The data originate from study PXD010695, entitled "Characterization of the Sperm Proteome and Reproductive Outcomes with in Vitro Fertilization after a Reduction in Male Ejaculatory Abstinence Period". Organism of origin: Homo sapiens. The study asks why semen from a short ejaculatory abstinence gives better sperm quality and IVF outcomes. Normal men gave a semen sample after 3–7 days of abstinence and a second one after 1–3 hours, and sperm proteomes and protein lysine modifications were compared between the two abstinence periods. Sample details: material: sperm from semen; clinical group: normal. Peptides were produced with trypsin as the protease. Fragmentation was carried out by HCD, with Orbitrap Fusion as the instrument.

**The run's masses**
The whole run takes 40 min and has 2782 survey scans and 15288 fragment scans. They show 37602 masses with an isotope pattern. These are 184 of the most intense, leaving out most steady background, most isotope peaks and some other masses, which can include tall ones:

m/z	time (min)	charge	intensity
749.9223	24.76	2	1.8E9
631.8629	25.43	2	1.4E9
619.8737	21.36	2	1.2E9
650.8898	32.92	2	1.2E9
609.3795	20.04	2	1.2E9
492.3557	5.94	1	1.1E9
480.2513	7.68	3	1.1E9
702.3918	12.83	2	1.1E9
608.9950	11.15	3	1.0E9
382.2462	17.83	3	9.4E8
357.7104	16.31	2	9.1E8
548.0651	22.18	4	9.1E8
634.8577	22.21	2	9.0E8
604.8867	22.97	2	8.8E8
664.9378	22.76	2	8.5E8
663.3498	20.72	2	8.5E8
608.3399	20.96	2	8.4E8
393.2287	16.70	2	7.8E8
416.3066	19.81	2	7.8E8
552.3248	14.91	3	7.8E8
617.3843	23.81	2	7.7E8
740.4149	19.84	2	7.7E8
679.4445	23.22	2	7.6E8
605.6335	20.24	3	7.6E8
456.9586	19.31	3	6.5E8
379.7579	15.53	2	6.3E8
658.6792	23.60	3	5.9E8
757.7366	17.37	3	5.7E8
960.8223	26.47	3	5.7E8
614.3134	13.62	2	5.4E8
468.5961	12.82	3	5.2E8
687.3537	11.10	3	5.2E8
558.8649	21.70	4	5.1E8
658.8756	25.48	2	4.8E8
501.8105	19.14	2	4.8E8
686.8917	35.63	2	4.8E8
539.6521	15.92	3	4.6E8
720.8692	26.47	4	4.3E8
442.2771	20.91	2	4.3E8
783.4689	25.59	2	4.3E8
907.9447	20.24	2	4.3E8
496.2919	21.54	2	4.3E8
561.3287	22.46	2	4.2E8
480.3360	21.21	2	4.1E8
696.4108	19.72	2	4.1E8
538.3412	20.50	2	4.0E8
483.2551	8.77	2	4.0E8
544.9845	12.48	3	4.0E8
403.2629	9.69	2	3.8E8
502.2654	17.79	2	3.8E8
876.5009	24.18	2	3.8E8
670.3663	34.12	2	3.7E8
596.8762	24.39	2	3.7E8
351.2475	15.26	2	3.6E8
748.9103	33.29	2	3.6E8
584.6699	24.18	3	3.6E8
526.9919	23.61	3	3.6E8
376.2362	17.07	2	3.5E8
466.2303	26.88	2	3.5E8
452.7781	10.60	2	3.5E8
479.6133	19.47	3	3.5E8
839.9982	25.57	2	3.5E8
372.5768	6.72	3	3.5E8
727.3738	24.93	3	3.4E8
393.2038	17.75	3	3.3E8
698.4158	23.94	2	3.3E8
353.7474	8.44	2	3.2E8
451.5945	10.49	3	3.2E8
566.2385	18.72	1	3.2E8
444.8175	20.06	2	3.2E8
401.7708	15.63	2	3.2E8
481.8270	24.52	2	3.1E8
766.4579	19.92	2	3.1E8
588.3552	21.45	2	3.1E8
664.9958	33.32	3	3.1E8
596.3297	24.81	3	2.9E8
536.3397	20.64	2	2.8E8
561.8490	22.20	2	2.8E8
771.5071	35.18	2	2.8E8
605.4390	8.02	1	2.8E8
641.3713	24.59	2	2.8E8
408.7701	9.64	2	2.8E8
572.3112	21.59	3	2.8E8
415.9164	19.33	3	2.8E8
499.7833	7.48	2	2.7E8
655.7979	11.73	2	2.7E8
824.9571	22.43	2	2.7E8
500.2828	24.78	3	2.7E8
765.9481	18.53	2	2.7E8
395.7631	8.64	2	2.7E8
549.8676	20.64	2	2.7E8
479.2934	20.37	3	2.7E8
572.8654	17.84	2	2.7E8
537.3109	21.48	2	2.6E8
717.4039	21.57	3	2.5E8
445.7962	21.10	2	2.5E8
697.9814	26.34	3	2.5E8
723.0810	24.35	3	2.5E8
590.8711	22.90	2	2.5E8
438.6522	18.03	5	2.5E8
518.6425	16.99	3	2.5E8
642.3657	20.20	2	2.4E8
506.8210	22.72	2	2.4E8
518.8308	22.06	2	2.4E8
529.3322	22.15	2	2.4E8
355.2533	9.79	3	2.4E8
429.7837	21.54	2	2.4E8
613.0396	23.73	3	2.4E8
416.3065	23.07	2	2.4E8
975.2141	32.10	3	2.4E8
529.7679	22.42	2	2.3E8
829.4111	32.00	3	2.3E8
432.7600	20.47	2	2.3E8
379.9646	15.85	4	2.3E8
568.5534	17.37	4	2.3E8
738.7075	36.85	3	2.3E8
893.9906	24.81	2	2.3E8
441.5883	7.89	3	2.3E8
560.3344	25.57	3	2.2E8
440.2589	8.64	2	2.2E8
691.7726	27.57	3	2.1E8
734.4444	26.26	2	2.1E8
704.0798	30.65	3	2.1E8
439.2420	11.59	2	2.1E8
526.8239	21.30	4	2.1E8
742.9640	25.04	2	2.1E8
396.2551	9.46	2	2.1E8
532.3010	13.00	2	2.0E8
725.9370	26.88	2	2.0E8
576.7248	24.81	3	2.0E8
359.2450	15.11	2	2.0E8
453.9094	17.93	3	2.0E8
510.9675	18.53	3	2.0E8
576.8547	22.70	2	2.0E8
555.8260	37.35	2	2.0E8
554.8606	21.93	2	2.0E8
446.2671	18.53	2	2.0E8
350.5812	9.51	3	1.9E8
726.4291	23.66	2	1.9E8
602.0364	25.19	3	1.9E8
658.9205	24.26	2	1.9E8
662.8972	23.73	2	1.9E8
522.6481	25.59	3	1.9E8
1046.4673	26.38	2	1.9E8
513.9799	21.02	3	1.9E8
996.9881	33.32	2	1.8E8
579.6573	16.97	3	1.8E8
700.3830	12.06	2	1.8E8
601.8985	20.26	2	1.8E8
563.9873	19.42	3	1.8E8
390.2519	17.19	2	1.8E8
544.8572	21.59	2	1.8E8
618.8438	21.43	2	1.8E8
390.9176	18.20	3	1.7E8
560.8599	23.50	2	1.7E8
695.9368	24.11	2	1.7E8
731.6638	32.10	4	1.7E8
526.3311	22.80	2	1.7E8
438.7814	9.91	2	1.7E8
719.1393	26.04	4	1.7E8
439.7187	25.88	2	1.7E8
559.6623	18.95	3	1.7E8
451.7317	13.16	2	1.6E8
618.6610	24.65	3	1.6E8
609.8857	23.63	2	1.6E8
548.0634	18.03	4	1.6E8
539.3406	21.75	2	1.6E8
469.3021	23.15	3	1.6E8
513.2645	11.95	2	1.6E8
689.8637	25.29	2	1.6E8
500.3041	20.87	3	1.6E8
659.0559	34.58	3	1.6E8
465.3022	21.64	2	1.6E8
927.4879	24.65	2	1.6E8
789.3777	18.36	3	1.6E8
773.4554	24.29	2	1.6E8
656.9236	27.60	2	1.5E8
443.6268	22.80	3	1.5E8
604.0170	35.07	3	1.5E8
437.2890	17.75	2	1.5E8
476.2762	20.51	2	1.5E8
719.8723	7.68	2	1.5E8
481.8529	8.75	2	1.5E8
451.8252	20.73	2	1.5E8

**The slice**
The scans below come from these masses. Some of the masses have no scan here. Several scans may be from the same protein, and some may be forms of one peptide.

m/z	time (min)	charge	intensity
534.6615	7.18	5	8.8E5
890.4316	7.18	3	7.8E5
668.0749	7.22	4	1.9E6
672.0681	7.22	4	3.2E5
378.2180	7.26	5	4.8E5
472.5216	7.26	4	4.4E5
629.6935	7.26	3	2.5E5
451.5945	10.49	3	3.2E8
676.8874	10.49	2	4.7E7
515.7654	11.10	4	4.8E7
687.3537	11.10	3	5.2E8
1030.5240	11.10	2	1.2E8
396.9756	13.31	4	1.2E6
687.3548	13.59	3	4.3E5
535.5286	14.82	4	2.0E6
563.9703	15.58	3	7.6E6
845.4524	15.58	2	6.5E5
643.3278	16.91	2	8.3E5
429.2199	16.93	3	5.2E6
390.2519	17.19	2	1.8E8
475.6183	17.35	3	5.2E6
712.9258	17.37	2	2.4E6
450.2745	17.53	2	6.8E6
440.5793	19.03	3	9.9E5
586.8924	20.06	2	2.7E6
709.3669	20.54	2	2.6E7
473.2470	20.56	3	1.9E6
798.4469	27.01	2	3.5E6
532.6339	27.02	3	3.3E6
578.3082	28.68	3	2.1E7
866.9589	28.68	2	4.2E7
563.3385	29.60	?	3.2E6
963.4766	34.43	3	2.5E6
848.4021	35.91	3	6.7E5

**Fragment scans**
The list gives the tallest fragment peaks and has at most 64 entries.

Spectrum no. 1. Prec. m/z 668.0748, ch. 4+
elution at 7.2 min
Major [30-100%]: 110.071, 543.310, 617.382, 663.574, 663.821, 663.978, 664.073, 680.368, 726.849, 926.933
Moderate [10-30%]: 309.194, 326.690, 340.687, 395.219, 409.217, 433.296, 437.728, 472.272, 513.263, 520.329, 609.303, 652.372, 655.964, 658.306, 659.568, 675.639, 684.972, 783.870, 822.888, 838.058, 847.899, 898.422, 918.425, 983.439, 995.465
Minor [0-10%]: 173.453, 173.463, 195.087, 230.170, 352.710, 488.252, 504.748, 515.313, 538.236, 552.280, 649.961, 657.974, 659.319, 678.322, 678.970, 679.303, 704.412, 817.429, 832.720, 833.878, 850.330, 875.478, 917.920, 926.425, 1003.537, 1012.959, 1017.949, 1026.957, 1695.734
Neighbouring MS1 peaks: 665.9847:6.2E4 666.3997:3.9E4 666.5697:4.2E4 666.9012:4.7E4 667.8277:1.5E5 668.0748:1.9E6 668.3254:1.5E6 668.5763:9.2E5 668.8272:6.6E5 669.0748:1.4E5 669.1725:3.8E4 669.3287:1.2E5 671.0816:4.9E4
Top hit: [TMT6plex]-GGQAHHGTQNPSQDQGNSPSGK[TMT6plex] plus a sodium ion in place of a proton (+21.982 Da), site not determined (prob. 0.90)
Ion assignments:
- imm(H), 110.071
- int. HG, 195.087
- whole tag, 230.170
- y4++, 309.194
- b5++, 340.687
- y5++, 352.710
- b6++, 409.217
- y2+, 433.296
- b7++, 437.728
- b3+, 472.272
- b8++, 488.252
- a4+, 515.313
- y3+, 520.329
- b4+, 543.310
- b9++, 552.280
- b10++, 609.303
- y4+, 617.382
- a5+, 652.372
- b17+++, 655.964
- precursor-H2O++++, 663.574
- precursor-NH3++++, 663.821
- y17+++, 663.978
- precursor-NH3++++ iso1, 664.073
- y11++, 678.322
- b5+, 680.368
- b18+++, 684.972
- y5+, 704.412
- y12++, 726.849
- y13++, 783.870
- b6+, 817.429
- b14++, 833.878
- y14++, 847.899
- y7+, 875.478
- y15++, 898.422
- y16-NH3++, 918.425
- b16++, 926.425
- y16++, 926.933
- b17++, 983.439
- y17++, 995.465
- y8+, 1003.537
- b18-H2O++, 1017.949
- b18++, 1026.957

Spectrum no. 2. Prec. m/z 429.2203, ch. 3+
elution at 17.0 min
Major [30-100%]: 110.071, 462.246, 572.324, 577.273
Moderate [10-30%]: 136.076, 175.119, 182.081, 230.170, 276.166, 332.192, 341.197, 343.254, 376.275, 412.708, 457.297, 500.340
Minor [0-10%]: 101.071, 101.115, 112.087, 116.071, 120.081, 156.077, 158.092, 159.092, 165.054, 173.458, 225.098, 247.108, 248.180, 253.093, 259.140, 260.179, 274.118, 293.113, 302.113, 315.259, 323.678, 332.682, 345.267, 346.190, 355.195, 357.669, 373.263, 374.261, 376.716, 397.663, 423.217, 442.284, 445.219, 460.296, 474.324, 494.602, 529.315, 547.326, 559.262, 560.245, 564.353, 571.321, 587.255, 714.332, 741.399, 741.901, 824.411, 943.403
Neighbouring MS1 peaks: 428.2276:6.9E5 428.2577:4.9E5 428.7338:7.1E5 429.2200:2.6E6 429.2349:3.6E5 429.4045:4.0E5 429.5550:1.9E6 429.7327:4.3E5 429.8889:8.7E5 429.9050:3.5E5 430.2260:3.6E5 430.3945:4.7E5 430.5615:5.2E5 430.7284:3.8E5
Top hit: [TMT6plex]-INDHDWTR (prob. 0.99)
Ion assignments:
- imm(H), 110.071
- imm(R-NH3), 112.087
- y1-NH3+, 158.092
- imm(W), 159.092
- y1+, 175.119
- int. DH-CO, 225.098
- whole tag, 230.170
- int. DH, 253.093
- y2-NH3+, 259.140
- int. DW-CO, 274.118
- y2+, 276.166
- int. DW, 302.113
- a1+, 315.259
- b1+, 343.254
- b4-H2O++, 346.190
- b4++, 355.195
- y5++, 357.669
- b5++, 412.708
- precursor-H2O+++, 423.217
- y3-NH3+, 445.219
- b2+, 457.297
- y3+, 462.246
- y4-H2O+, 559.262
- y4-NH3+, 560.245
- b3+, 572.324
- y4+, 577.273
- y5+, 714.332
- b5+, 824.411
- y7+, 943.403

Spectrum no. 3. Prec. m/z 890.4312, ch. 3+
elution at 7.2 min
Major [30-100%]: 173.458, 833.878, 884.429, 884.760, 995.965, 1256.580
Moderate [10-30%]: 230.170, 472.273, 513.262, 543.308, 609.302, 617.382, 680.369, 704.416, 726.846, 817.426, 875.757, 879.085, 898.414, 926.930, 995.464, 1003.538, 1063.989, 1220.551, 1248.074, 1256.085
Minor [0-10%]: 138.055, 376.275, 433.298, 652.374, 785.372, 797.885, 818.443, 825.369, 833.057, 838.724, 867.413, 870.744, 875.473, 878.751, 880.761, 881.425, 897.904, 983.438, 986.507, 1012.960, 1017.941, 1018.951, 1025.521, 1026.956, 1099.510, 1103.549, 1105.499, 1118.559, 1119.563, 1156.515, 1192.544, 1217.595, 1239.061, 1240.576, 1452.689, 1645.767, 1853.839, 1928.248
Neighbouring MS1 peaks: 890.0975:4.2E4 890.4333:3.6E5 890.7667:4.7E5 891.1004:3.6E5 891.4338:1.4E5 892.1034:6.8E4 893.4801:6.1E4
The same neutral mass as scan 1, at another charge and at about the same time. Recurring here: scan 1's y4+, y5+, y7+, y8+, y12++, y15++, y16++ and y17++.
Top hit: [TMT6plex]-GGQAHHGTQNPSQDQGNSPSGK[TMT6plex] plus a sodium ion in place of a proton (+21.982 Da), site not determined (prob. 0.90)
Ion assignments:
- whole tag, 230.170
- y1+, 376.275
- y2+, 433.298
- b3+, 472.273
- b4+, 543.308
- b10++, 609.302
- y4+, 617.382
- a5+, 652.374
- b5+, 680.369
- y5+, 704.416
- y12++, 726.846
- b6+, 817.426
- b14-NH3++, 825.369
- b14++, 833.878
- y7+, 875.473
- precursor-H2O+++, 884.429
- precursor-NH3+++, 884.760
- b15++, 897.904
- y15++, 898.414
- y16++, 926.930
- b17++, 983.438
- y8-NH3+, 986.507
- y17++, 995.464
- y17++ iso1, 995.965
- y8+, 1003.538
- b18-H2O++, 1017.941
- b18++, 1026.956
- y18++, 1063.989
- y19++, 1099.510
- b9+, 1103.549
- b10+, 1217.595
- y12+, 1452.689

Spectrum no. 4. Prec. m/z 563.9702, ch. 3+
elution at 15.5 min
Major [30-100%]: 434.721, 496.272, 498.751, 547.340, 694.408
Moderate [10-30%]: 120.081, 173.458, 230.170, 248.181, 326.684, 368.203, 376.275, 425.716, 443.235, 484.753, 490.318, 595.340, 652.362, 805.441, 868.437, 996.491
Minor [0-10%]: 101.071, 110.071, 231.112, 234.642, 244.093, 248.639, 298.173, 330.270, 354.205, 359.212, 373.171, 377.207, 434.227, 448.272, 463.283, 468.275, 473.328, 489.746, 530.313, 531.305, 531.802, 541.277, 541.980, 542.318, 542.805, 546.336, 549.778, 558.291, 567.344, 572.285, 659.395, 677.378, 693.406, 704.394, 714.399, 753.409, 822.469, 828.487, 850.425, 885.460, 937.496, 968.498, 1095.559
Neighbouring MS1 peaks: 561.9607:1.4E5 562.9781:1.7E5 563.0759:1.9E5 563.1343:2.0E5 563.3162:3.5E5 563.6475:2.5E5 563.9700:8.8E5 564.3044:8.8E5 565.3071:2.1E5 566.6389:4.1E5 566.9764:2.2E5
Top hit: [TMT6plex]-EHVGTDQFGNK[TMT6plex] (prob. 0.99)
Ion assignments:
- imm(Q), 101.071
- imm(H), 110.071
- imm(F), 120.081
- whole tag, 230.170
- int. DQ, 244.093
- b2++, 248.639
- b3++, 298.173
- b4++, 326.684
- b1+, 359.212
- b5-H2O++, 368.203
- int. VGTD, 373.171
- y1+, 376.275
- b5++, 377.207
- b6-H2O++, 425.716
- b6++, 434.721
- a2+, 468.275
- b7-H2O++, 489.746
- y2+, 490.318
- b2+, 496.272
- b7++, 498.751
- y3-NH3+, 530.313
- y3+, 547.340
- precursor-NH3+++, 558.291
- a3+, 567.344
- b8++, 572.285
- b3+, 595.340
- b4+, 652.362
- y4-NH3+, 677.378
- y4+, 694.408
- b5+, 753.409
- y5-NH3+, 805.441
- y5+, 822.469
- b6-H2O+, 850.425
- b6+, 868.437
- y6+, 937.496
- a7+, 968.498
- b7+, 996.491
- y8+, 1095.559

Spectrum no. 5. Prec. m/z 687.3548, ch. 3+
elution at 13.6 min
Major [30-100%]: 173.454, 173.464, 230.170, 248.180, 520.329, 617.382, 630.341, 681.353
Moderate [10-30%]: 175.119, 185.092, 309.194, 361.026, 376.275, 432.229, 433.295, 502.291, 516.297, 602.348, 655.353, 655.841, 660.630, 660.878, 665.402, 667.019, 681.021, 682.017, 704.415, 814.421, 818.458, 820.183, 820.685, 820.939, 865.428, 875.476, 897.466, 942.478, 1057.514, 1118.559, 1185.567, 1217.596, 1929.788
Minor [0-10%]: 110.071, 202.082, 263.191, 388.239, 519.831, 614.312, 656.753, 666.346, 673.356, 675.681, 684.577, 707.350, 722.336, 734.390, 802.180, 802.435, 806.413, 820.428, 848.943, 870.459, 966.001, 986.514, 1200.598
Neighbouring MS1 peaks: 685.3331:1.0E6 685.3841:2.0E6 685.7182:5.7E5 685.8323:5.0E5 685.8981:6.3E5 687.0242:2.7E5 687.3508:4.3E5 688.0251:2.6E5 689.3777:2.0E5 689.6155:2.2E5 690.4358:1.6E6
Relative to scan 1, the neutral mass is about 609.23 Da lighter. Recurring here: that scan's y2+, y3+, y4+, y4++, y5+ and y7+.
Top hit: [TMT6plex]-GTQNPSQDQGNSPSGK[TMT6plex] (prob. 0.99)
Ion assignments:
- int. PS, 185.092
- int. NS, 202.082
- whole tag, 230.170
- y4++, 309.194
- y1+, 376.275
- b2+, 388.239
- y2+, 433.295
- b3+, 516.297
- y3+, 520.329
- a4+, 602.348
- y4+, 617.382
- b4+, 630.341
- precursor-H2O+++, 681.353
- y5+, 704.415
- y12-NH3++, 707.350
- b6+, 814.421
- y6+, 818.458
- y7+, 875.476
- b7+, 942.478
- y8-NH3+, 986.514
- b8+, 1057.514
- y9+, 1118.559
- b9+, 1185.567

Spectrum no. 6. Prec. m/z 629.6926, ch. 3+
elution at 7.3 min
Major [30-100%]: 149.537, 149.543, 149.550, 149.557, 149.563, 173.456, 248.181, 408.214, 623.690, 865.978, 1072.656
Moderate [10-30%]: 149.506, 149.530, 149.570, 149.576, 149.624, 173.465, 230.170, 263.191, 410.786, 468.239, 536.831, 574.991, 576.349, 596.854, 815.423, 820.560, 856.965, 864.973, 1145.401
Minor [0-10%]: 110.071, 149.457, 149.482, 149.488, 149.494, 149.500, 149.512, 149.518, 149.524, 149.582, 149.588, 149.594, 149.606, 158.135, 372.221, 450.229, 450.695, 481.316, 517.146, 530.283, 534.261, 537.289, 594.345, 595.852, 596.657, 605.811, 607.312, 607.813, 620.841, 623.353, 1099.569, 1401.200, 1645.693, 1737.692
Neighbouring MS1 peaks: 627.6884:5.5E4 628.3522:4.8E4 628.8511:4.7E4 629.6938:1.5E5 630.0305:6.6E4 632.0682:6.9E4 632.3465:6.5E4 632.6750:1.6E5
Top hit: [TMT6plex]-QEGRDHDK[TMT6plex]SK[TMT6plex] (prob. 0.75)
Ion assignments:
- imm(H), 110.071
- whole tag, 230.170
- b5++, 408.214
- y3++, 410.786
- b6-NH3++, 468.239
- b7++, 534.261
- y5++, 536.831
- y6++, 594.345
- precursor-H2O+++, 623.690
- b5+, 815.423
- y3+, 820.560
- y5+, 1072.656

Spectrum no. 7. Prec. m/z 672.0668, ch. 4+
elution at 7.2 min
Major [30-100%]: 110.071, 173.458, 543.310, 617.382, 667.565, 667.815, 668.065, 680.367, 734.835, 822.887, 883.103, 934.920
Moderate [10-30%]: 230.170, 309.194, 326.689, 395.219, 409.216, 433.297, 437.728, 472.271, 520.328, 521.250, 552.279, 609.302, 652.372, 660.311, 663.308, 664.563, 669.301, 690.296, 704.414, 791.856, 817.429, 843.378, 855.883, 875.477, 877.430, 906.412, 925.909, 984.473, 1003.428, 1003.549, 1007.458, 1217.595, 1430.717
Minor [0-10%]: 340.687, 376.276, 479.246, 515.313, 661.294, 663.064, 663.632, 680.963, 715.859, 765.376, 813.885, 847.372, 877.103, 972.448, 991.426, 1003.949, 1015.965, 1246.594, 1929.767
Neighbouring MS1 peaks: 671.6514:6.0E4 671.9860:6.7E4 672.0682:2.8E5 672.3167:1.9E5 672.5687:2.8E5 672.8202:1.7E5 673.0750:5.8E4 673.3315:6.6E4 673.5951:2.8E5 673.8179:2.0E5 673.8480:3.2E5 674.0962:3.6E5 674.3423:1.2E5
Relative to scan 3, this peptide measures about 15.97 Da heavier. Recurring here: that scan's b10+, b10++, y1+, y2+, y4+, y5+, y7+ and y8+. Shifted by that mass, divided by the ion's charge: scan 3's b17++ to 991.426, y12++ to 734.835, y15++ to 906.412, y16++ to 934.920.
Top hit: [TMT6plex]-GGQAHHGTQNPSQDQGNSPSGK[TMT6plex] and a calcium ion in place of two protons (+37.947 Da), position not fixed by the fragments (prob. 0.90)
Ion assignments:
- imm(H), 110.071
- whole tag, 230.170
- y4++, 309.194
- b5++, 340.687
- y1+, 376.276
- b6++, 409.216
- y2+, 433.297
- b7++, 437.728
- b3+, 472.271
- b8-H2O++, 479.246
- a4+, 515.313
- y3+, 520.328
- b4+, 543.310
- b9++, 552.279
- b10++, 609.302
- y4+, 617.382
- a5+, 652.372
- precursor-H2O++++, 667.565
- precursor-NH3++++, 667.815
- precursor-NH3++++ iso1, 668.065
- y17+++, 669.301
- b5+, 680.367
- b18+++, 690.296
- y5+, 704.414
- y12++, 734.835
- b13++, 765.376
- y13++, 791.856
- b6+, 817.429
- y14-NH3++, 847.372
- y14++, 855.883
- y7+, 875.477
- y15++, 906.412
- y16-H2O++, 925.909
- y16++, 934.920
- b17++, 991.426
- y8+, 1003.549
- b10+, 1217.595

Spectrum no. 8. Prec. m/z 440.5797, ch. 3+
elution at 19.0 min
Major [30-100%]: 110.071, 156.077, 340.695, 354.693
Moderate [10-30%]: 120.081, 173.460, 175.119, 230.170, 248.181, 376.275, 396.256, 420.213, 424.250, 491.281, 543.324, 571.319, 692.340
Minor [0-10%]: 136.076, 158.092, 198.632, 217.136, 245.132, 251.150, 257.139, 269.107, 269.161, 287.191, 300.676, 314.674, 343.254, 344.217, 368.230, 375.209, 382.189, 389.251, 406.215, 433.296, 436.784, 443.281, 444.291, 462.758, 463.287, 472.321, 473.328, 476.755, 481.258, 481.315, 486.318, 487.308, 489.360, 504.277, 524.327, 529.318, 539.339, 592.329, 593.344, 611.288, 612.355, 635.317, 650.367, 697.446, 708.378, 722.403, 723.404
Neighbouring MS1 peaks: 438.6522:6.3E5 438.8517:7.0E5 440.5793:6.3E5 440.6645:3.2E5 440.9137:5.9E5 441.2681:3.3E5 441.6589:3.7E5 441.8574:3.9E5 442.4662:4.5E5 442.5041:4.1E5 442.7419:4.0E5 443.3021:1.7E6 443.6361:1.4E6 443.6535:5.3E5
Top hit: [TMT6plex]-GHFHMIVIH (prob. 0.99)
Ion assignments:
- imm(H), 110.071
- imm(F), 120.081
- y1+, 156.077
- int. MI-CO, 217.136
- whole tag, 230.170
- int. MI, 245.132
- y2-H2O+, 251.150
- int. HM, 269.107
- y2+, 269.161
- b1+, 287.191
- b4++, 354.693
- y3+, 368.230
- y6++, 375.209
- int. HMI, 382.189
- a2+, 396.256
- b5++, 420.213
- b2+, 424.250
- b6++, 476.755
- int. HMIV, 481.258
- y4+, 481.315
- a3+, 543.324
- b3+, 571.319
- y5+, 612.355
- b4+, 708.378

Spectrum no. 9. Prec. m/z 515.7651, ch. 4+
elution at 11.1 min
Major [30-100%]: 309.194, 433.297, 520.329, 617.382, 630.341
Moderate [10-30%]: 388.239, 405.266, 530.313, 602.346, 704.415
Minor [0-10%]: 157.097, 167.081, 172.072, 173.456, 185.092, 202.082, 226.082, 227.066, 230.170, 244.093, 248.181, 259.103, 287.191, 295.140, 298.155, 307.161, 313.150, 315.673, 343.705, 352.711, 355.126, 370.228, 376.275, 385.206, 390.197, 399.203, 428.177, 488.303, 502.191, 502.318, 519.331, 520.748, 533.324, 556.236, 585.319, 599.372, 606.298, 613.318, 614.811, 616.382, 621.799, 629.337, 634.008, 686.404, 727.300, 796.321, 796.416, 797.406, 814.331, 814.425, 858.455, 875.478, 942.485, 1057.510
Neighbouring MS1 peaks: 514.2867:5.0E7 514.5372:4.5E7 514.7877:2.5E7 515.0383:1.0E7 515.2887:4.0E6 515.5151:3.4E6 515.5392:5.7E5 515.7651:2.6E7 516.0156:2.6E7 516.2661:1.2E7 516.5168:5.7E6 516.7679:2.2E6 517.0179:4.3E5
The same neutral mass as scan 5, in a different charge state, but 3 min earlier. Shared peaks include scan 5's b8+, y1+, y2+, y3+, y4+, y4++, y5+ and y7+.
Top hit: [TMT6plex]-GTQNPSQDQGNSPSGK[TMT6plex] (prob. 0.99)
Ion assignments:
- int. PS-CO, 157.097
- int. PS-H2O, 167.081
- int. GN, 172.072
- int. PS, 185.092
- int. NS, 202.082
- whole tag, 230.170
- int. QD, 244.093
- int. GNS, 259.103
- b1+, 287.191
- int. PSQ-H2O, 295.140
- y4++, 309.194
- int. PSQ, 313.150
- y5-H2O++, 343.705
- y5++, 352.711
- b2-H2O+, 370.228
- y1+, 376.275
- b2+, 388.239
- int. PSQD, 428.177
- y2+, 433.297
- a3+, 488.303
- y3-H2O+, 502.318
- y3+, 520.329
- int. PSQDQ, 556.236
- y4-H2O+, 599.372
- a4+, 602.346
- b4-NH3+, 613.318
- y10-H2O++, 614.811
- y4+, 617.382
- b4+, 630.341
- y5-H2O+, 686.404
- y5+, 704.415
- b6-H2O+, 796.416
- b6-NH3+, 797.406
- b6+, 814.425
- y7-NH3+, 858.455
- y7+, 875.478
- b7+, 942.485
- b8+, 1057.510

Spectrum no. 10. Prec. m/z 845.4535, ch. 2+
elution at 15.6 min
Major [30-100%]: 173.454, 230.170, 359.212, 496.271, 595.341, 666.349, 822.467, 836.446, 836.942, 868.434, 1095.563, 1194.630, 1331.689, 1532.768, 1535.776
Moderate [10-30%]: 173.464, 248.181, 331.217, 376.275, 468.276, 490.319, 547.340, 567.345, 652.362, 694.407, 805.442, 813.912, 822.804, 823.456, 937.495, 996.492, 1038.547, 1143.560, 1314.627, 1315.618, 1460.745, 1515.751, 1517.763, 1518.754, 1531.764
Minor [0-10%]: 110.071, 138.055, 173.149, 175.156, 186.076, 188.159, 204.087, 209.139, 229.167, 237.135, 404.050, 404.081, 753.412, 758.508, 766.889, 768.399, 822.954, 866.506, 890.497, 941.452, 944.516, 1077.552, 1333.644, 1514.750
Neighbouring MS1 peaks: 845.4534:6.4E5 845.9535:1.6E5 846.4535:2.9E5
Same neutral mass as scan 4, in a different charge state and at about the same time. The peaks in common include scan 4's b7+, y1+, y2+, y3+, y4+, y5+, y6+ and y8+.
Top hit: [TMT6plex]-EHVGTDQFGNK[TMT6plex] (prob. 0.99)
Ion assignments:
- imm(H), 110.071
- int. HV-CO, 209.139
- whole tag, 230.170
- int. HV, 237.135
- a1+, 331.217
- b1+, 359.212
- y1+, 376.275
- a2+, 468.276
- y2+, 490.319
- b2+, 496.271
- y3+, 547.340
- a3+, 567.345
- b3+, 595.341
- b4+, 652.362
- y10++, 666.349
- y4+, 694.407
- b5+, 753.412
- y5-NH3+, 805.442
- y5+, 822.467
- precursor-H2O++, 836.446
- precursor-NH3++, 836.942
- b6+, 868.434
- y6+, 937.495
- b7+, 996.492
- y7+, 1038.547
- y8-H2O+, 1077.552
- y8+, 1095.563
- b8+, 1143.560
- y9+, 1194.630
- b10+, 1314.627
- y10+, 1331.689

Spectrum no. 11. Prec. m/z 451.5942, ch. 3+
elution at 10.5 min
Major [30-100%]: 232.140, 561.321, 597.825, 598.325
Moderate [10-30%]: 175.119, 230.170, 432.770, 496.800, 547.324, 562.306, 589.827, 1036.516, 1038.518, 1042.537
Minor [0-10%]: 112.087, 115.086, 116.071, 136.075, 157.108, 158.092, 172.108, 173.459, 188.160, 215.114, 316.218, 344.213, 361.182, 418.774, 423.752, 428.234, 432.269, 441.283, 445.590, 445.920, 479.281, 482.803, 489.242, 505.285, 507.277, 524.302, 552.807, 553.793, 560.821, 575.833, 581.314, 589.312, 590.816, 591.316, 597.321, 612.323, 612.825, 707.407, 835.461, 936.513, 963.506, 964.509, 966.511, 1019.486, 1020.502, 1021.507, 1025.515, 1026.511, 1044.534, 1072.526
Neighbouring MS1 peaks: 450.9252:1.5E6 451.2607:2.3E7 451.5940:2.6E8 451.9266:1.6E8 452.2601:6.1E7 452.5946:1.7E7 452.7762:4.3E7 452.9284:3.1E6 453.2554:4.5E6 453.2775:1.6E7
Top hit: [TMT6plex]-NYK[TMT6plex]QEGR (prob. 0.99)
Ion assignments:
- imm(R-NH3), 112.087
- imm(Y), 136.075
- y1-H2O+, 157.108
- y1-NH3+, 158.092
- y1+, 175.119
- y2-NH3+, 215.114
- whole tag, 230.170
- y2+, 232.140
- a1+, 316.218
- b1+, 344.213
- y3+, 361.182
- y5++, 423.752
- b3++, 432.770
- precursor-H2O+++, 445.590
- precursor-NH3+++, 445.920
- a2+, 479.281
- y4+, 489.242
- b4++, 496.800
- y6++, 505.285
- b2+, 507.277
- b5-NH3++, 552.807
- b5++, 561.321
- b6-NH3++, 581.314
- b6++, 589.827

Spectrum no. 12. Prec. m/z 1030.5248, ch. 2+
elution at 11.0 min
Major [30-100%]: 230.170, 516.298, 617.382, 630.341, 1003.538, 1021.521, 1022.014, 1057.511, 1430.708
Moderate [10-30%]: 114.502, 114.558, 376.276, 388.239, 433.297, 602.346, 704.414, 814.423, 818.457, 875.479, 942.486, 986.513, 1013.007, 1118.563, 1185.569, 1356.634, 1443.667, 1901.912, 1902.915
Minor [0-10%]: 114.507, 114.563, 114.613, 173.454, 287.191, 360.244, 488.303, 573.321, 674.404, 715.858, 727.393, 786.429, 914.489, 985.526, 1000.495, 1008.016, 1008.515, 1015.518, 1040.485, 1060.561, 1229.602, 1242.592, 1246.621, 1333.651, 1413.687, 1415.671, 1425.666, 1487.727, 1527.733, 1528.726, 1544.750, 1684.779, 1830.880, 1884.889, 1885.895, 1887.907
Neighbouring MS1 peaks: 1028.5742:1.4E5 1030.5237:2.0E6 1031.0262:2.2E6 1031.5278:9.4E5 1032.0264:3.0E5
Same neutral mass as scan 9, at another charge and at about the same time. Recurring here: scan 9's b6+, b7+, b8+, y1+, y2+, y4+, y5+ and y7+.
Top hit: [TMT6plex]-GTQNPSQDQGNSPSGK[TMT6plex] (prob. 0.99)
Ion assignments:
- whole tag, 230.170
- b1+, 287.191
- a2+, 360.244
- y1+, 376.276
- b2+, 388.239
- y2+, 433.297
- a3+, 488.303
- b3+, 516.298
- a4+, 602.346
- y4+, 617.382
- b4+, 630.341
- y5+, 704.414
- y12++, 715.858
- b5+, 727.393
- a6+, 786.429
- b6+, 814.423
- y6+, 818.457
- y7+, 875.479
- a7+, 914.489
- b7+, 942.486
- y8-H2O+, 985.526
- y8-NH3+, 986.513
- y8+, 1003.538
- precursor-H2O++, 1021.521
- precursor-NH3++, 1022.014
- b8-NH3+, 1040.485
- b8+, 1057.511
- y9+, 1118.563
- b9+, 1185.569
- y10-NH3+, 1229.602
- b10+, 1242.592
- y10+, 1246.621
- y11+, 1333.651
- b11+, 1356.634
- y12-NH3+, 1413.687
- a12+, 1415.671
- b12-H2O+, 1425.666
- y12+, 1430.708
- b12+, 1443.667
- y13-NH3+, 1527.733
- y13-NH3+ iso1, 1528.726
- y13+, 1544.750
- b15+, 1684.779

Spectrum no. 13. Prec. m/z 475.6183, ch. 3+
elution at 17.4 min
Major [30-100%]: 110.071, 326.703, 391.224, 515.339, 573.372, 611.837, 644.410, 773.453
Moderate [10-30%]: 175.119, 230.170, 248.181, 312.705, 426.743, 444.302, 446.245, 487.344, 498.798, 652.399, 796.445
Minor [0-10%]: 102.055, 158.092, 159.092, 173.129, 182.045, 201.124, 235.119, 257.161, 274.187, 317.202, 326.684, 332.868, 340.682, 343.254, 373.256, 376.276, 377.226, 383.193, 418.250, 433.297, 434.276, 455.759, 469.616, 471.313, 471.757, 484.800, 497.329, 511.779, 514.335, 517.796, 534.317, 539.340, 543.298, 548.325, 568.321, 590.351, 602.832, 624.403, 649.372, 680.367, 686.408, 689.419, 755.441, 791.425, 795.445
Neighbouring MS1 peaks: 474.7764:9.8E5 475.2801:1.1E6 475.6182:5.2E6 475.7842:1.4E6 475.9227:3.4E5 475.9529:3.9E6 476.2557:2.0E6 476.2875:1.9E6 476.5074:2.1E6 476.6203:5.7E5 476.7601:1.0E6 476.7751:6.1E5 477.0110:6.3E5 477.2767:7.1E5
Top hit: [TMT6plex]-LTAHEAVTVVR (prob. 0.99)
Ion assignments:
- imm(E), 102.055
- imm(H), 110.071
- y1-NH3+, 158.092
- int. VT-CO, 173.129
- y1+, 175.119
- int. VT, 201.124
- whole tag, 230.170
- y2-NH3+, 257.161
- y2+, 274.187
- b4++, 326.703
- b1+, 343.254
- y3+, 373.256
- b5++, 391.224
- b6++, 426.743
- b2+, 444.302
- y8++, 455.759
- precursor-H2O+++, 469.616
- a3+, 487.344
- b3-H2O+, 497.329
- b3+, 515.339
- b8-H2O++, 517.796
- y5+, 573.372
- a4+, 624.403
- y6+, 644.410
- b4+, 652.399
- y7-H2O+, 755.441
- y7+, 773.453

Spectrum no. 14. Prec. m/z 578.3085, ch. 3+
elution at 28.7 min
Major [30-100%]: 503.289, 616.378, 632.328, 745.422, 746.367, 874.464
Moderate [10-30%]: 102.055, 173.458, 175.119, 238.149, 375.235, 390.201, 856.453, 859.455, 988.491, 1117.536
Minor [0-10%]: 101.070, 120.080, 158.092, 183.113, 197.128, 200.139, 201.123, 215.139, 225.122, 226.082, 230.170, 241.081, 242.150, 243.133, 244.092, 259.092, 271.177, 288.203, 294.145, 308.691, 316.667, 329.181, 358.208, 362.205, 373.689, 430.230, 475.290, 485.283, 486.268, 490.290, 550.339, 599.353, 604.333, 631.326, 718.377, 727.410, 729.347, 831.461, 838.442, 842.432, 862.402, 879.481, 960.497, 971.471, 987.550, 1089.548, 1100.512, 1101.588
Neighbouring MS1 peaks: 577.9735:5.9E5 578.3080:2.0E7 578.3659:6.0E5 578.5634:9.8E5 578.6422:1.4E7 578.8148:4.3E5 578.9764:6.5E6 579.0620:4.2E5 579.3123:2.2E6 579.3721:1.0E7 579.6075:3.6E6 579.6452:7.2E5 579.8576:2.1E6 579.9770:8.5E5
Top hit: [TMT6plex]-C[Carbamidomethyl]IENLEELQSLR (prob. 0.99)
Ion assignments:
- imm(Q), 101.070
- imm(E), 102.055
- y1-NH3+, 158.092
- y1+, 175.119
- int. SL-H2O, 183.113
- int. SL, 201.123
- int. IE-CO, 215.139
- int. IE-H2O, 225.122
- int. EN-H2O, 226.082
- whole tag, 230.170
- int. EE-H2O, 241.081
- int. LQ, 242.150
- int. IE, 243.133
- int. EN, 244.092
- int. EE, 259.092
- y2-NH3+, 271.177
- y2+, 288.203
- y5++, 308.691
- int. LQS, 329.181
- y3-NH3+, 358.208
- a1+, 362.205
- y3+, 375.235
- b1+, 390.201
- a2+, 475.290
- y4-H2O+, 485.283
- y4-NH3+, 486.268
- b2+, 503.289
- y5-NH3+, 599.353
- a3+, 604.333
- y5+, 616.378
- b3+, 632.328
- a4+, 718.377
- y6-H2O+, 727.410
- b4-NH3+, 729.347
- y6+, 745.422
- b4+, 746.367
- a5+, 831.461
- b5-NH3+, 842.432
- y7-H2O+, 856.453
- b5+, 859.455
- y7+, 874.464
- a6+, 960.497
- b6-NH3+, 971.471
- y8+, 987.550
- b6+, 988.491
- a7+, 1089.548
- b7-NH3+, 1100.512
- y9+, 1101.588
- b7+, 1117.536

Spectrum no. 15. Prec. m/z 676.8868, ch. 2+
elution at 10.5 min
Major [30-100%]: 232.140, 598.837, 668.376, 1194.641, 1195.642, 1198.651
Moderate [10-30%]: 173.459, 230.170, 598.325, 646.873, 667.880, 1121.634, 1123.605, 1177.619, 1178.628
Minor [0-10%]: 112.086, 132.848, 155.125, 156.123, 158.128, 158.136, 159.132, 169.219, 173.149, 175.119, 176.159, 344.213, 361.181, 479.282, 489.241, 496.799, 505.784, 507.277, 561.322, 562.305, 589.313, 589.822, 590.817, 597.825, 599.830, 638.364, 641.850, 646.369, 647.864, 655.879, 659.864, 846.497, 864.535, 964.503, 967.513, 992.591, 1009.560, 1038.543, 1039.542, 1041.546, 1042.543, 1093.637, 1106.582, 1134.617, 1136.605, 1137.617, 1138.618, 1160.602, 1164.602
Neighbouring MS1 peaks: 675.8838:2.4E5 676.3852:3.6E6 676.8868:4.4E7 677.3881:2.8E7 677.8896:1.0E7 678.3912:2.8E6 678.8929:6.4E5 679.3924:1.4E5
Same neutral mass as scan 11, at another charge and at about the same time. Recurring here: scan 11's b1+, b2+, b4++, b5++, y1+, y2+, y3+ and y4+.
Top hit: [TMT6plex]-NYK[TMT6plex]QEGR (prob. 0.99)
Ion assignments:
- imm(R-NH3), 112.086
- y1+, 175.119
- whole tag, 230.170
- y2+, 232.140
- b1+, 344.213
- y3+, 361.181
- a2+, 479.282
- y4+, 489.241
- b4++, 496.799
- b2+, 507.277
- b5++, 561.322
- precursor-H2O++, 667.880
- precursor-NH3++, 668.376
- y5+, 846.497
- b3+, 864.535
- b4+, 992.591
- y6+, 1009.560
- a5+, 1093.637
- b5+, 1121.634

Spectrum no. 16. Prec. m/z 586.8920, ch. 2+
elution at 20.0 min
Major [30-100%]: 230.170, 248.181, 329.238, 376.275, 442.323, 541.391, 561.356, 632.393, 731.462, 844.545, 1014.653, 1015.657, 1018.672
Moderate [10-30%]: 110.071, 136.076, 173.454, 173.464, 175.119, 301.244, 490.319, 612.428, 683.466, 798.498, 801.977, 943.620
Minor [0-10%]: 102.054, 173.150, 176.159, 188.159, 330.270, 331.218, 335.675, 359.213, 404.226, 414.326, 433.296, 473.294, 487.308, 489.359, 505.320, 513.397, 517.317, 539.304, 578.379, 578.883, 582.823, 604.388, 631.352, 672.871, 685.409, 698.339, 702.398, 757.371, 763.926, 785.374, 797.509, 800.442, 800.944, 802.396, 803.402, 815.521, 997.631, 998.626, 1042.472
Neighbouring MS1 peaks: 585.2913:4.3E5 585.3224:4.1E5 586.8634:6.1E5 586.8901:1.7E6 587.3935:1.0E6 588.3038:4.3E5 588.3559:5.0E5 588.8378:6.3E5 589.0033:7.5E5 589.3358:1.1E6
Top hit: [TMT6plex]-VLVAANK[TMT6plex] (prob. 0.99)
Ion assignments:
- whole tag, 230.170
- a1+, 301.244
- b1+, 329.238
- y1+, 376.275
- a2+, 414.326
- b2+, 442.323
- y2-NH3+, 473.294
- y2+, 490.319
- a3+, 513.397
- b3+, 541.391
- y3+, 561.356
- precursor-NH3++, 578.379
- precursor-NH3++ iso1, 578.883
- b4+, 612.428
- y4+, 632.393
- b5+, 683.466
- y5+, 731.462
- b6+, 797.509
- y6+, 844.545

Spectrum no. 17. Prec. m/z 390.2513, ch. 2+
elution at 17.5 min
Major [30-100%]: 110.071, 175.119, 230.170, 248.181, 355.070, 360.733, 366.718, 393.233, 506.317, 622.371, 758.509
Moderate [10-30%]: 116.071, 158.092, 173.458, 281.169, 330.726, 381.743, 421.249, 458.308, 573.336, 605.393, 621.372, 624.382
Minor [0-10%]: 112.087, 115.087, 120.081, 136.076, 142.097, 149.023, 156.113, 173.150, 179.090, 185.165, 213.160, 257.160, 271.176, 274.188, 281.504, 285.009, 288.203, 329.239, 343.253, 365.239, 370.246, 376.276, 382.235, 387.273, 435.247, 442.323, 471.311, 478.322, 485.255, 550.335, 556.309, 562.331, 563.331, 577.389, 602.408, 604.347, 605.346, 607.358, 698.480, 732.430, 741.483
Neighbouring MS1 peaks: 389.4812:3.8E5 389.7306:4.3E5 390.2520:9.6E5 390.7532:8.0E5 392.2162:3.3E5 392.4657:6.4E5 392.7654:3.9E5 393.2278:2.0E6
Top hit: unidentified

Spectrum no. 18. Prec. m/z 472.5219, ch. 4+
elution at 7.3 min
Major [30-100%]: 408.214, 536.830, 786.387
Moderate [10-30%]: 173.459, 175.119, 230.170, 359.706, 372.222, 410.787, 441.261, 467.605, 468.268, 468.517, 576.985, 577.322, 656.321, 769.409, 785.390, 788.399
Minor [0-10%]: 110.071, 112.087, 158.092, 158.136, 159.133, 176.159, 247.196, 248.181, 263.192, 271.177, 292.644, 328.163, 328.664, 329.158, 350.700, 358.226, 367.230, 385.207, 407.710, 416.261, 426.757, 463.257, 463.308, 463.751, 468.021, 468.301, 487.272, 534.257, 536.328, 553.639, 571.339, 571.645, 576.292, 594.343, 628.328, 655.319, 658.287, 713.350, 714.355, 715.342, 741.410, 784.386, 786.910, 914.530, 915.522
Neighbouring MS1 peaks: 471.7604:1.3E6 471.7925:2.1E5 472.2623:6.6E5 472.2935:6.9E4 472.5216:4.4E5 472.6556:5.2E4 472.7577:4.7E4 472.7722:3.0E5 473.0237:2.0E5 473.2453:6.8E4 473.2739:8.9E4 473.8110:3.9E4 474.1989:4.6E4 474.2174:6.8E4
Top hit: [TMT6plex]-QEGRDHDK[TMT6plex]SK[TMT6plex] (prob. 0.99)
Ion assignments:
- imm(H), 110.071
- imm(R-NH3), 112.087
- whole tag, 230.170
- int. GRD, 329.158
- b4++, 350.700
- b1+, 358.226
- b5++, 408.214
- y3++, 410.787
- y2+, 463.308
- y8+++, 467.605
- precursor-H2O++++, 468.021
- precursor-NH3++++, 468.268
- y4++, 468.301
- precursor-NH3++++ iso1, 468.517
- b2+, 487.272
- b7++, 534.257
- y5++, 536.830
- y6++, 594.343

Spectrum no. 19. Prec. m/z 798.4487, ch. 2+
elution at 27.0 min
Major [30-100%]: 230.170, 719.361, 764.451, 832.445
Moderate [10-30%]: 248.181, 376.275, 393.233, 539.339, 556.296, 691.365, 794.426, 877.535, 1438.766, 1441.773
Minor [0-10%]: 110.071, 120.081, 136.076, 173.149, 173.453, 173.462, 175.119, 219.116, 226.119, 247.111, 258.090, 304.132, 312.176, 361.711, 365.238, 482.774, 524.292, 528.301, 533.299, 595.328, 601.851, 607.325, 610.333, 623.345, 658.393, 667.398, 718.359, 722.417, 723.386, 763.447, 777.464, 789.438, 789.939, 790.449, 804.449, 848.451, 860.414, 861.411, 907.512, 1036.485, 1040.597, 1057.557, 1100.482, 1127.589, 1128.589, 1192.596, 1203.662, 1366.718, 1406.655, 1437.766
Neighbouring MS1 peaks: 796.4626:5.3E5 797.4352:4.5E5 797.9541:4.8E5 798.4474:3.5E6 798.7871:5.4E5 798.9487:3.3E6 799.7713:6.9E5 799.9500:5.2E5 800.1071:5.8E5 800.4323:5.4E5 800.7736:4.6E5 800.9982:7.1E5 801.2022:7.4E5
Top hit: [TMT6plex]-YYYIPQYK[TMT6plex] (prob. 0.99)
Ion assignments:
- imm(Y), 136.076
- int. PQ, 226.119
- whole tag, 230.170
- a1+, 365.238
- y1+, 376.275
- b1+, 393.233
- a2+, 528.301
- y2+, 539.339
- b2+, 556.296
- y3+, 667.398
- a3+, 691.365
- b3+, 719.361
- y4+, 764.451
- precursor-H2O++, 789.438
- precursor-NH3++, 789.939
- a4+, 804.449
- b4+, 832.445
- y5+, 877.535
- y6+, 1040.597
- b6+, 1057.557
- y7+, 1203.662

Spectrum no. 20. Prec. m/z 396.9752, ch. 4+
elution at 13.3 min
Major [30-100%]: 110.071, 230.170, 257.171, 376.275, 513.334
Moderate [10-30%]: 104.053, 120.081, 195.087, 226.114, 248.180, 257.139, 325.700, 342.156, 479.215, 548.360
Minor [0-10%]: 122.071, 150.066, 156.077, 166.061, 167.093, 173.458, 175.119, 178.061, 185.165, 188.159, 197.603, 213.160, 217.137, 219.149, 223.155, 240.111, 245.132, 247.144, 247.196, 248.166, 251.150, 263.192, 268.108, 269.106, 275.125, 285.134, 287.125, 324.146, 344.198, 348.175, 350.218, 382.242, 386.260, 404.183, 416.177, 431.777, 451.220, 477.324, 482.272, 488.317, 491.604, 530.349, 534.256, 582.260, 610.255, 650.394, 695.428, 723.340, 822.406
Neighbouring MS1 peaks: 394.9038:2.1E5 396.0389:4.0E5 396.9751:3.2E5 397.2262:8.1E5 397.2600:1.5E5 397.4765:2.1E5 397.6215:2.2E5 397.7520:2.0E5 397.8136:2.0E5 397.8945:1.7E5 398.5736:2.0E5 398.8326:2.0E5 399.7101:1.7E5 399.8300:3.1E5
Top hit: GHFHMIVIHHK[TMT6plex] (prob. 0.99)
Ion assignments:
- imm(M), 104.053
- imm(H), 110.071
- imm(F), 120.081
- a2+, 167.093
- int. IV-CO, 185.165
- b2+, 195.087
- int. IV, 213.160
- int. MI-CO, 217.137
- int. IH-CO, 223.155
- whole tag, 230.170
- b4++, 240.111
- int. MI, 245.132
- int. IH, 251.150
- int. HF-CO, 257.139
- y2++, 257.171
- int. HM, 269.106
- int. HH, 275.125
- int. HF, 285.134
- b3-H2O+, 324.146
- y3++, 325.700
- b3+, 342.156
- int. MIV, 344.198
- int. VIH, 350.218
- y1+, 376.275
- y4++, 382.242
- int. FHM, 416.177
- y5++, 431.777
- a4+, 451.220
- b4+, 479.215
- y6++, 488.317
- y2+, 513.334
- a5+, 582.260
- b5+, 610.255
- y3+, 650.394
- b6+, 723.340
- b7+, 822.406

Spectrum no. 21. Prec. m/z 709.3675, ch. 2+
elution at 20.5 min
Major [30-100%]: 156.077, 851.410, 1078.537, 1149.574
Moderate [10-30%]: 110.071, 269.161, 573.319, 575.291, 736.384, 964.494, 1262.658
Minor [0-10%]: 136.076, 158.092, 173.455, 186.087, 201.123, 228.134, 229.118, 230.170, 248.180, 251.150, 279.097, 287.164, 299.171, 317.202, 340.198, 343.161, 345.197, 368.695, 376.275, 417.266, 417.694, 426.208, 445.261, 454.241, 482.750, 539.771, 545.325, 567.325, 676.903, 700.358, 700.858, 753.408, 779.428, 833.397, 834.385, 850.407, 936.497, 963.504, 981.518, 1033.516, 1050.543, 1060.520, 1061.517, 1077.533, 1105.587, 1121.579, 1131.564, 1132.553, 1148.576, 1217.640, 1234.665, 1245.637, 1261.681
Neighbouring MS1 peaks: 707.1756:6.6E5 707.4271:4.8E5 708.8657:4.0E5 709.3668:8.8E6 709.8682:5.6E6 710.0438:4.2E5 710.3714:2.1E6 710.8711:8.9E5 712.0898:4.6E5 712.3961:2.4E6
Top hit: [TMT6plex]-SQQYDLNALH (prob. 0.99)
Ion assignments:
- imm(H), 110.071
- imm(Y), 136.076
- y1+, 156.077
- int. NA-CO, 158.092
- int. NA, 186.087
- int. DL-CO, 201.123
- int. LN, 228.134
- int. DL, 229.118
- whole tag, 230.170
- y2-H2O+, 251.150
- y2+, 269.161
- int. YD, 279.097
- int. LNA, 299.171
- b1+, 317.202
- y3+, 340.198
- int. DLN, 343.161
- a2+, 417.266
- b2+, 445.261
- y4+, 454.241
- a3+, 545.325
- y5+, 567.325
- b3+, 573.319
- precursor-H2O++, 700.358
- precursor-NH3++, 700.858
- b4+, 736.384
- b5-H2O+, 833.397
- b5-NH3+, 834.385
- b5+, 851.410
- a6+, 936.497
- b6+, 964.494
- a7+, 1050.543
- b7-H2O+, 1060.520
- b7-NH3+, 1061.517
- b7+, 1078.537
- a8+, 1121.579
- b8-H2O+, 1131.564
- b8-NH3+, 1132.553
- b8+, 1149.574
- a9+, 1234.665
- b9-NH3+, 1245.637
- b9+, 1262.658

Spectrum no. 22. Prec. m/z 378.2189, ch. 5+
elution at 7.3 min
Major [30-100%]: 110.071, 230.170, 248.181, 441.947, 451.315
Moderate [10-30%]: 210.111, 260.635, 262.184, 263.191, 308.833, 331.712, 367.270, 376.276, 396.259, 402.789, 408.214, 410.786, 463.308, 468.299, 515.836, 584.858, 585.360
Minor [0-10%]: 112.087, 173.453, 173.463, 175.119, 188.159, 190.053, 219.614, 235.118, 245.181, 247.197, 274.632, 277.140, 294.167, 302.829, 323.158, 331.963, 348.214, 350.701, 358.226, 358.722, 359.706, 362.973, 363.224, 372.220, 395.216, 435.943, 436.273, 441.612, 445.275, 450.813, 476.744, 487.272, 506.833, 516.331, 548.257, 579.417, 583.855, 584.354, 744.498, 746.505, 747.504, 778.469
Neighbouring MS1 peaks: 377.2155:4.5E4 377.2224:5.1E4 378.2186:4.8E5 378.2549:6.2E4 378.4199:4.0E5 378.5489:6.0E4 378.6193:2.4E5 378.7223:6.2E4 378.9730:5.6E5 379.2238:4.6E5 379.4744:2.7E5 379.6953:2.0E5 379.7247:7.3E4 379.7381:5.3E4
The same neutral mass as scan 18, at another charge and at about the same time. Recurring here: that scan's b1+, b2+, b4++, b5++, y2+, y3++ and y4++.
Top hit: [TMT6plex]-QEGRDHDK[TMT6plex]SK[TMT6plex] (prob. 0.99)
Ion assignments:
- imm(H), 110.071
- imm(R-NH3), 112.087
- whole tag, 230.170
- b4++, 350.701
- b1+, 358.226
- y1+, 376.276
- b5++, 408.214
- y3++, 410.786
- y2+, 463.308
- y4++, 468.299
- b6++, 476.744
- b2+, 487.272

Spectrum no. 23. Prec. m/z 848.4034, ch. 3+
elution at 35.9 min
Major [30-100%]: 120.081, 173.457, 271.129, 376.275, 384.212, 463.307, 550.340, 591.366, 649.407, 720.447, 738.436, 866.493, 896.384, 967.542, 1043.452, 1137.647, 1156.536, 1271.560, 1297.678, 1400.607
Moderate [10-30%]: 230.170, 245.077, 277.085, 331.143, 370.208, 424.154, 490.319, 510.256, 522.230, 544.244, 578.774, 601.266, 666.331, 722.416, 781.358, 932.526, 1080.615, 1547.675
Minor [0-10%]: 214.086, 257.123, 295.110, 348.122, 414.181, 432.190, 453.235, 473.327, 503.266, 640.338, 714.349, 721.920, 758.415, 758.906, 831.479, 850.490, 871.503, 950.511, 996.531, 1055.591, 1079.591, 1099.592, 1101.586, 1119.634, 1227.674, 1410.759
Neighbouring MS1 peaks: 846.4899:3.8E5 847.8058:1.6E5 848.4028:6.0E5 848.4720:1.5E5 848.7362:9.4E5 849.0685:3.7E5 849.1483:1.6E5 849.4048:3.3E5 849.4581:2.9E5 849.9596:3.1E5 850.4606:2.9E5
Top hit: [TMT6plex]-GSEYDDFLDEFM[Oxidation]EAVSSK[TMT6plex] (prob. 0.99)
Ion assignments:
- imm(F), 120.081
- whole tag, 230.170
- int. DE, 245.077
- int. M[Oxidation]E, 277.085
- int. FM[Oxidation], 295.110
- int. M[Oxidation]EA, 348.122
- y1+, 376.275
- int. EFM[Oxidation], 424.154
- y2+, 463.307
- b3+, 503.266
- y3+, 550.340
- y4+, 649.407
- b4+, 666.331
- y5+, 720.447
- b5+, 781.358
- y6-H2O+, 831.479
- b6+, 896.384
- y7-CH4SO+, 932.526
- y7+, 996.531
- b7+, 1043.452
- y8-CH4SO+, 1079.591
- b8+, 1156.536
- b9+, 1271.560
- b10+, 1400.607
- b11+, 1547.675

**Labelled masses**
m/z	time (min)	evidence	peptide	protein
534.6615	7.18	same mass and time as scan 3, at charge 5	[TMT6plex]-GGQAHHGTQNPSQDQGNSPSGK[TMT6plex], carrying a sodium ion in place of a proton (+21.982 Da) at an undetermined site	SEMG2
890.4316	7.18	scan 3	[TMT6plex]-GGQAHHGTQNPSQDQGNSPSGK[TMT6plex] and a sodium ion in place of a proton (+21.982 Da), position not fixed by the fragments	SEMG2
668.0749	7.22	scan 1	[TMT6plex]-GGQAHHGTQNPSQDQGNSPSGK[TMT6plex] and a sodium ion in place of a proton (+21.982 Da), position not fixed by the fragments	SEMG2
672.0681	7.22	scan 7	[TMT6plex]-GGQAHHGTQNPSQDQGNSPSGK[TMT6plex] plus a calcium ion in place of two protons (+37.947 Da), site not determined	SEMG2
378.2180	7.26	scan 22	[TMT6plex]-QEGRDHDK[TMT6plex]SK[TMT6plex]	SEMG2 (or a close relative)
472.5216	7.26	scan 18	[TMT6plex]-QEGRDHDK[TMT6plex]SK[TMT6plex]	SEMG2 (or a close relative)
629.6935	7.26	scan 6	[TMT6plex]-QEGRDHDK[TMT6plex]SK[TMT6plex] (uncertain)	SEMG2 (or a close relative), if the peptide is right
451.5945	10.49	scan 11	[TMT6plex]-NYK[TMT6plex]QEGR	SEMG2
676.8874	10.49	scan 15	[TMT6plex]-NYK[TMT6plex]QEGR	SEMG2
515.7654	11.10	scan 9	[TMT6plex]-GTQNPSQDQGNSPSGK[TMT6plex]	SEMG2 (or a close relative)
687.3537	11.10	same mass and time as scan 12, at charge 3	[TMT6plex]-GTQNPSQDQGNSPSGK[TMT6plex]	SEMG2 (or a close relative)
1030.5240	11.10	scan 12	[TMT6plex]-GTQNPSQDQGNSPSGK[TMT6plex]	SEMG2 (or a close relative)
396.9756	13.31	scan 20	GHFHMIVIHHK[TMT6plex]	SEMG2
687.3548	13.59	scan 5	[TMT6plex]-GTQNPSQDQGNSPSGK[TMT6plex]	SEMG2 (or a close relative)
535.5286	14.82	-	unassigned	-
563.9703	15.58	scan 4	[TMT6plex]-EHVGTDQFGNK[TMT6plex]	NDUFAF2
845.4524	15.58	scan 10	[TMT6plex]-EHVGTDQFGNK[TMT6plex]	NDUFAF2
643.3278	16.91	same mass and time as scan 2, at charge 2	[TMT6plex]-INDHDWTR	SEMG2
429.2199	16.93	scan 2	[TMT6plex]-INDHDWTR	SEMG2
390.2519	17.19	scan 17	unassigned	-
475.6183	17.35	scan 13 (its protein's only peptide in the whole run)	[TMT6plex]-LTAHEAVTVVR	MYCBPAP (rests on one peptide)
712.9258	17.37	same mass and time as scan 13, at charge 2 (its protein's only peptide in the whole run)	[TMT6plex]-LTAHEAVTVVR	MYCBPAP (rests on one peptide)
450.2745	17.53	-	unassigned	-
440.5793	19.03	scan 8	[TMT6plex]-GHFHMIVIH	SEMG2
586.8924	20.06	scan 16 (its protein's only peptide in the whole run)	[TMT6plex]-VLVAANK[TMT6plex]	HEATR5B (rests on one peptide)
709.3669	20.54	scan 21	[TMT6plex]-SQQYDLNALH	SEMG2 (or a close relative)
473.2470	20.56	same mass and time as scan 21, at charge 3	[TMT6plex]-SQQYDLNALH	SEMG2 (or a close relative)
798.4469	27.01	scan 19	[TMT6plex]-YYYIPQYK[TMT6plex]	NDUFAF2
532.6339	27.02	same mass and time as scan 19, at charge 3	[TMT6plex]-YYYIPQYK[TMT6plex]	NDUFAF2
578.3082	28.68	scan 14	[TMT6plex]-C[Carbamidomethyl]IENLEELQSLR	PPP1R7
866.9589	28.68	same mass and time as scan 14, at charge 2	[TMT6plex]-C[Carbamidomethyl]IENLEELQSLR	PPP1R7
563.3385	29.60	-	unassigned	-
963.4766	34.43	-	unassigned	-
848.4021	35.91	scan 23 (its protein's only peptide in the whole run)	[TMT6plex]-GSEYDDFLDEFM[Oxidation]EAVSSK[TMT6plex]	ME1 (rests on one peptide)

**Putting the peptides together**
- Scans 1, 2, 3, 5, 7, 8, 9, 11, 12, 15, 18, 20, 21 and 22: 8 peptides of Semenogelin-2 (SEMG2, Q02383). These scans cover residues 73-80, 82-91 and 108-153 of its 582 residues. 3 of the peptides could also come from a close relative. Scan 6 may belong here too.
- Scans 4, 10 and 19: 2 peptides of NADH dehydrogenase [ubiquinone] 1 alpha subcomplex assembly factor 2 (NDUFAF2, Q8N183). These scans cover residues 21-39 of its 169 residues.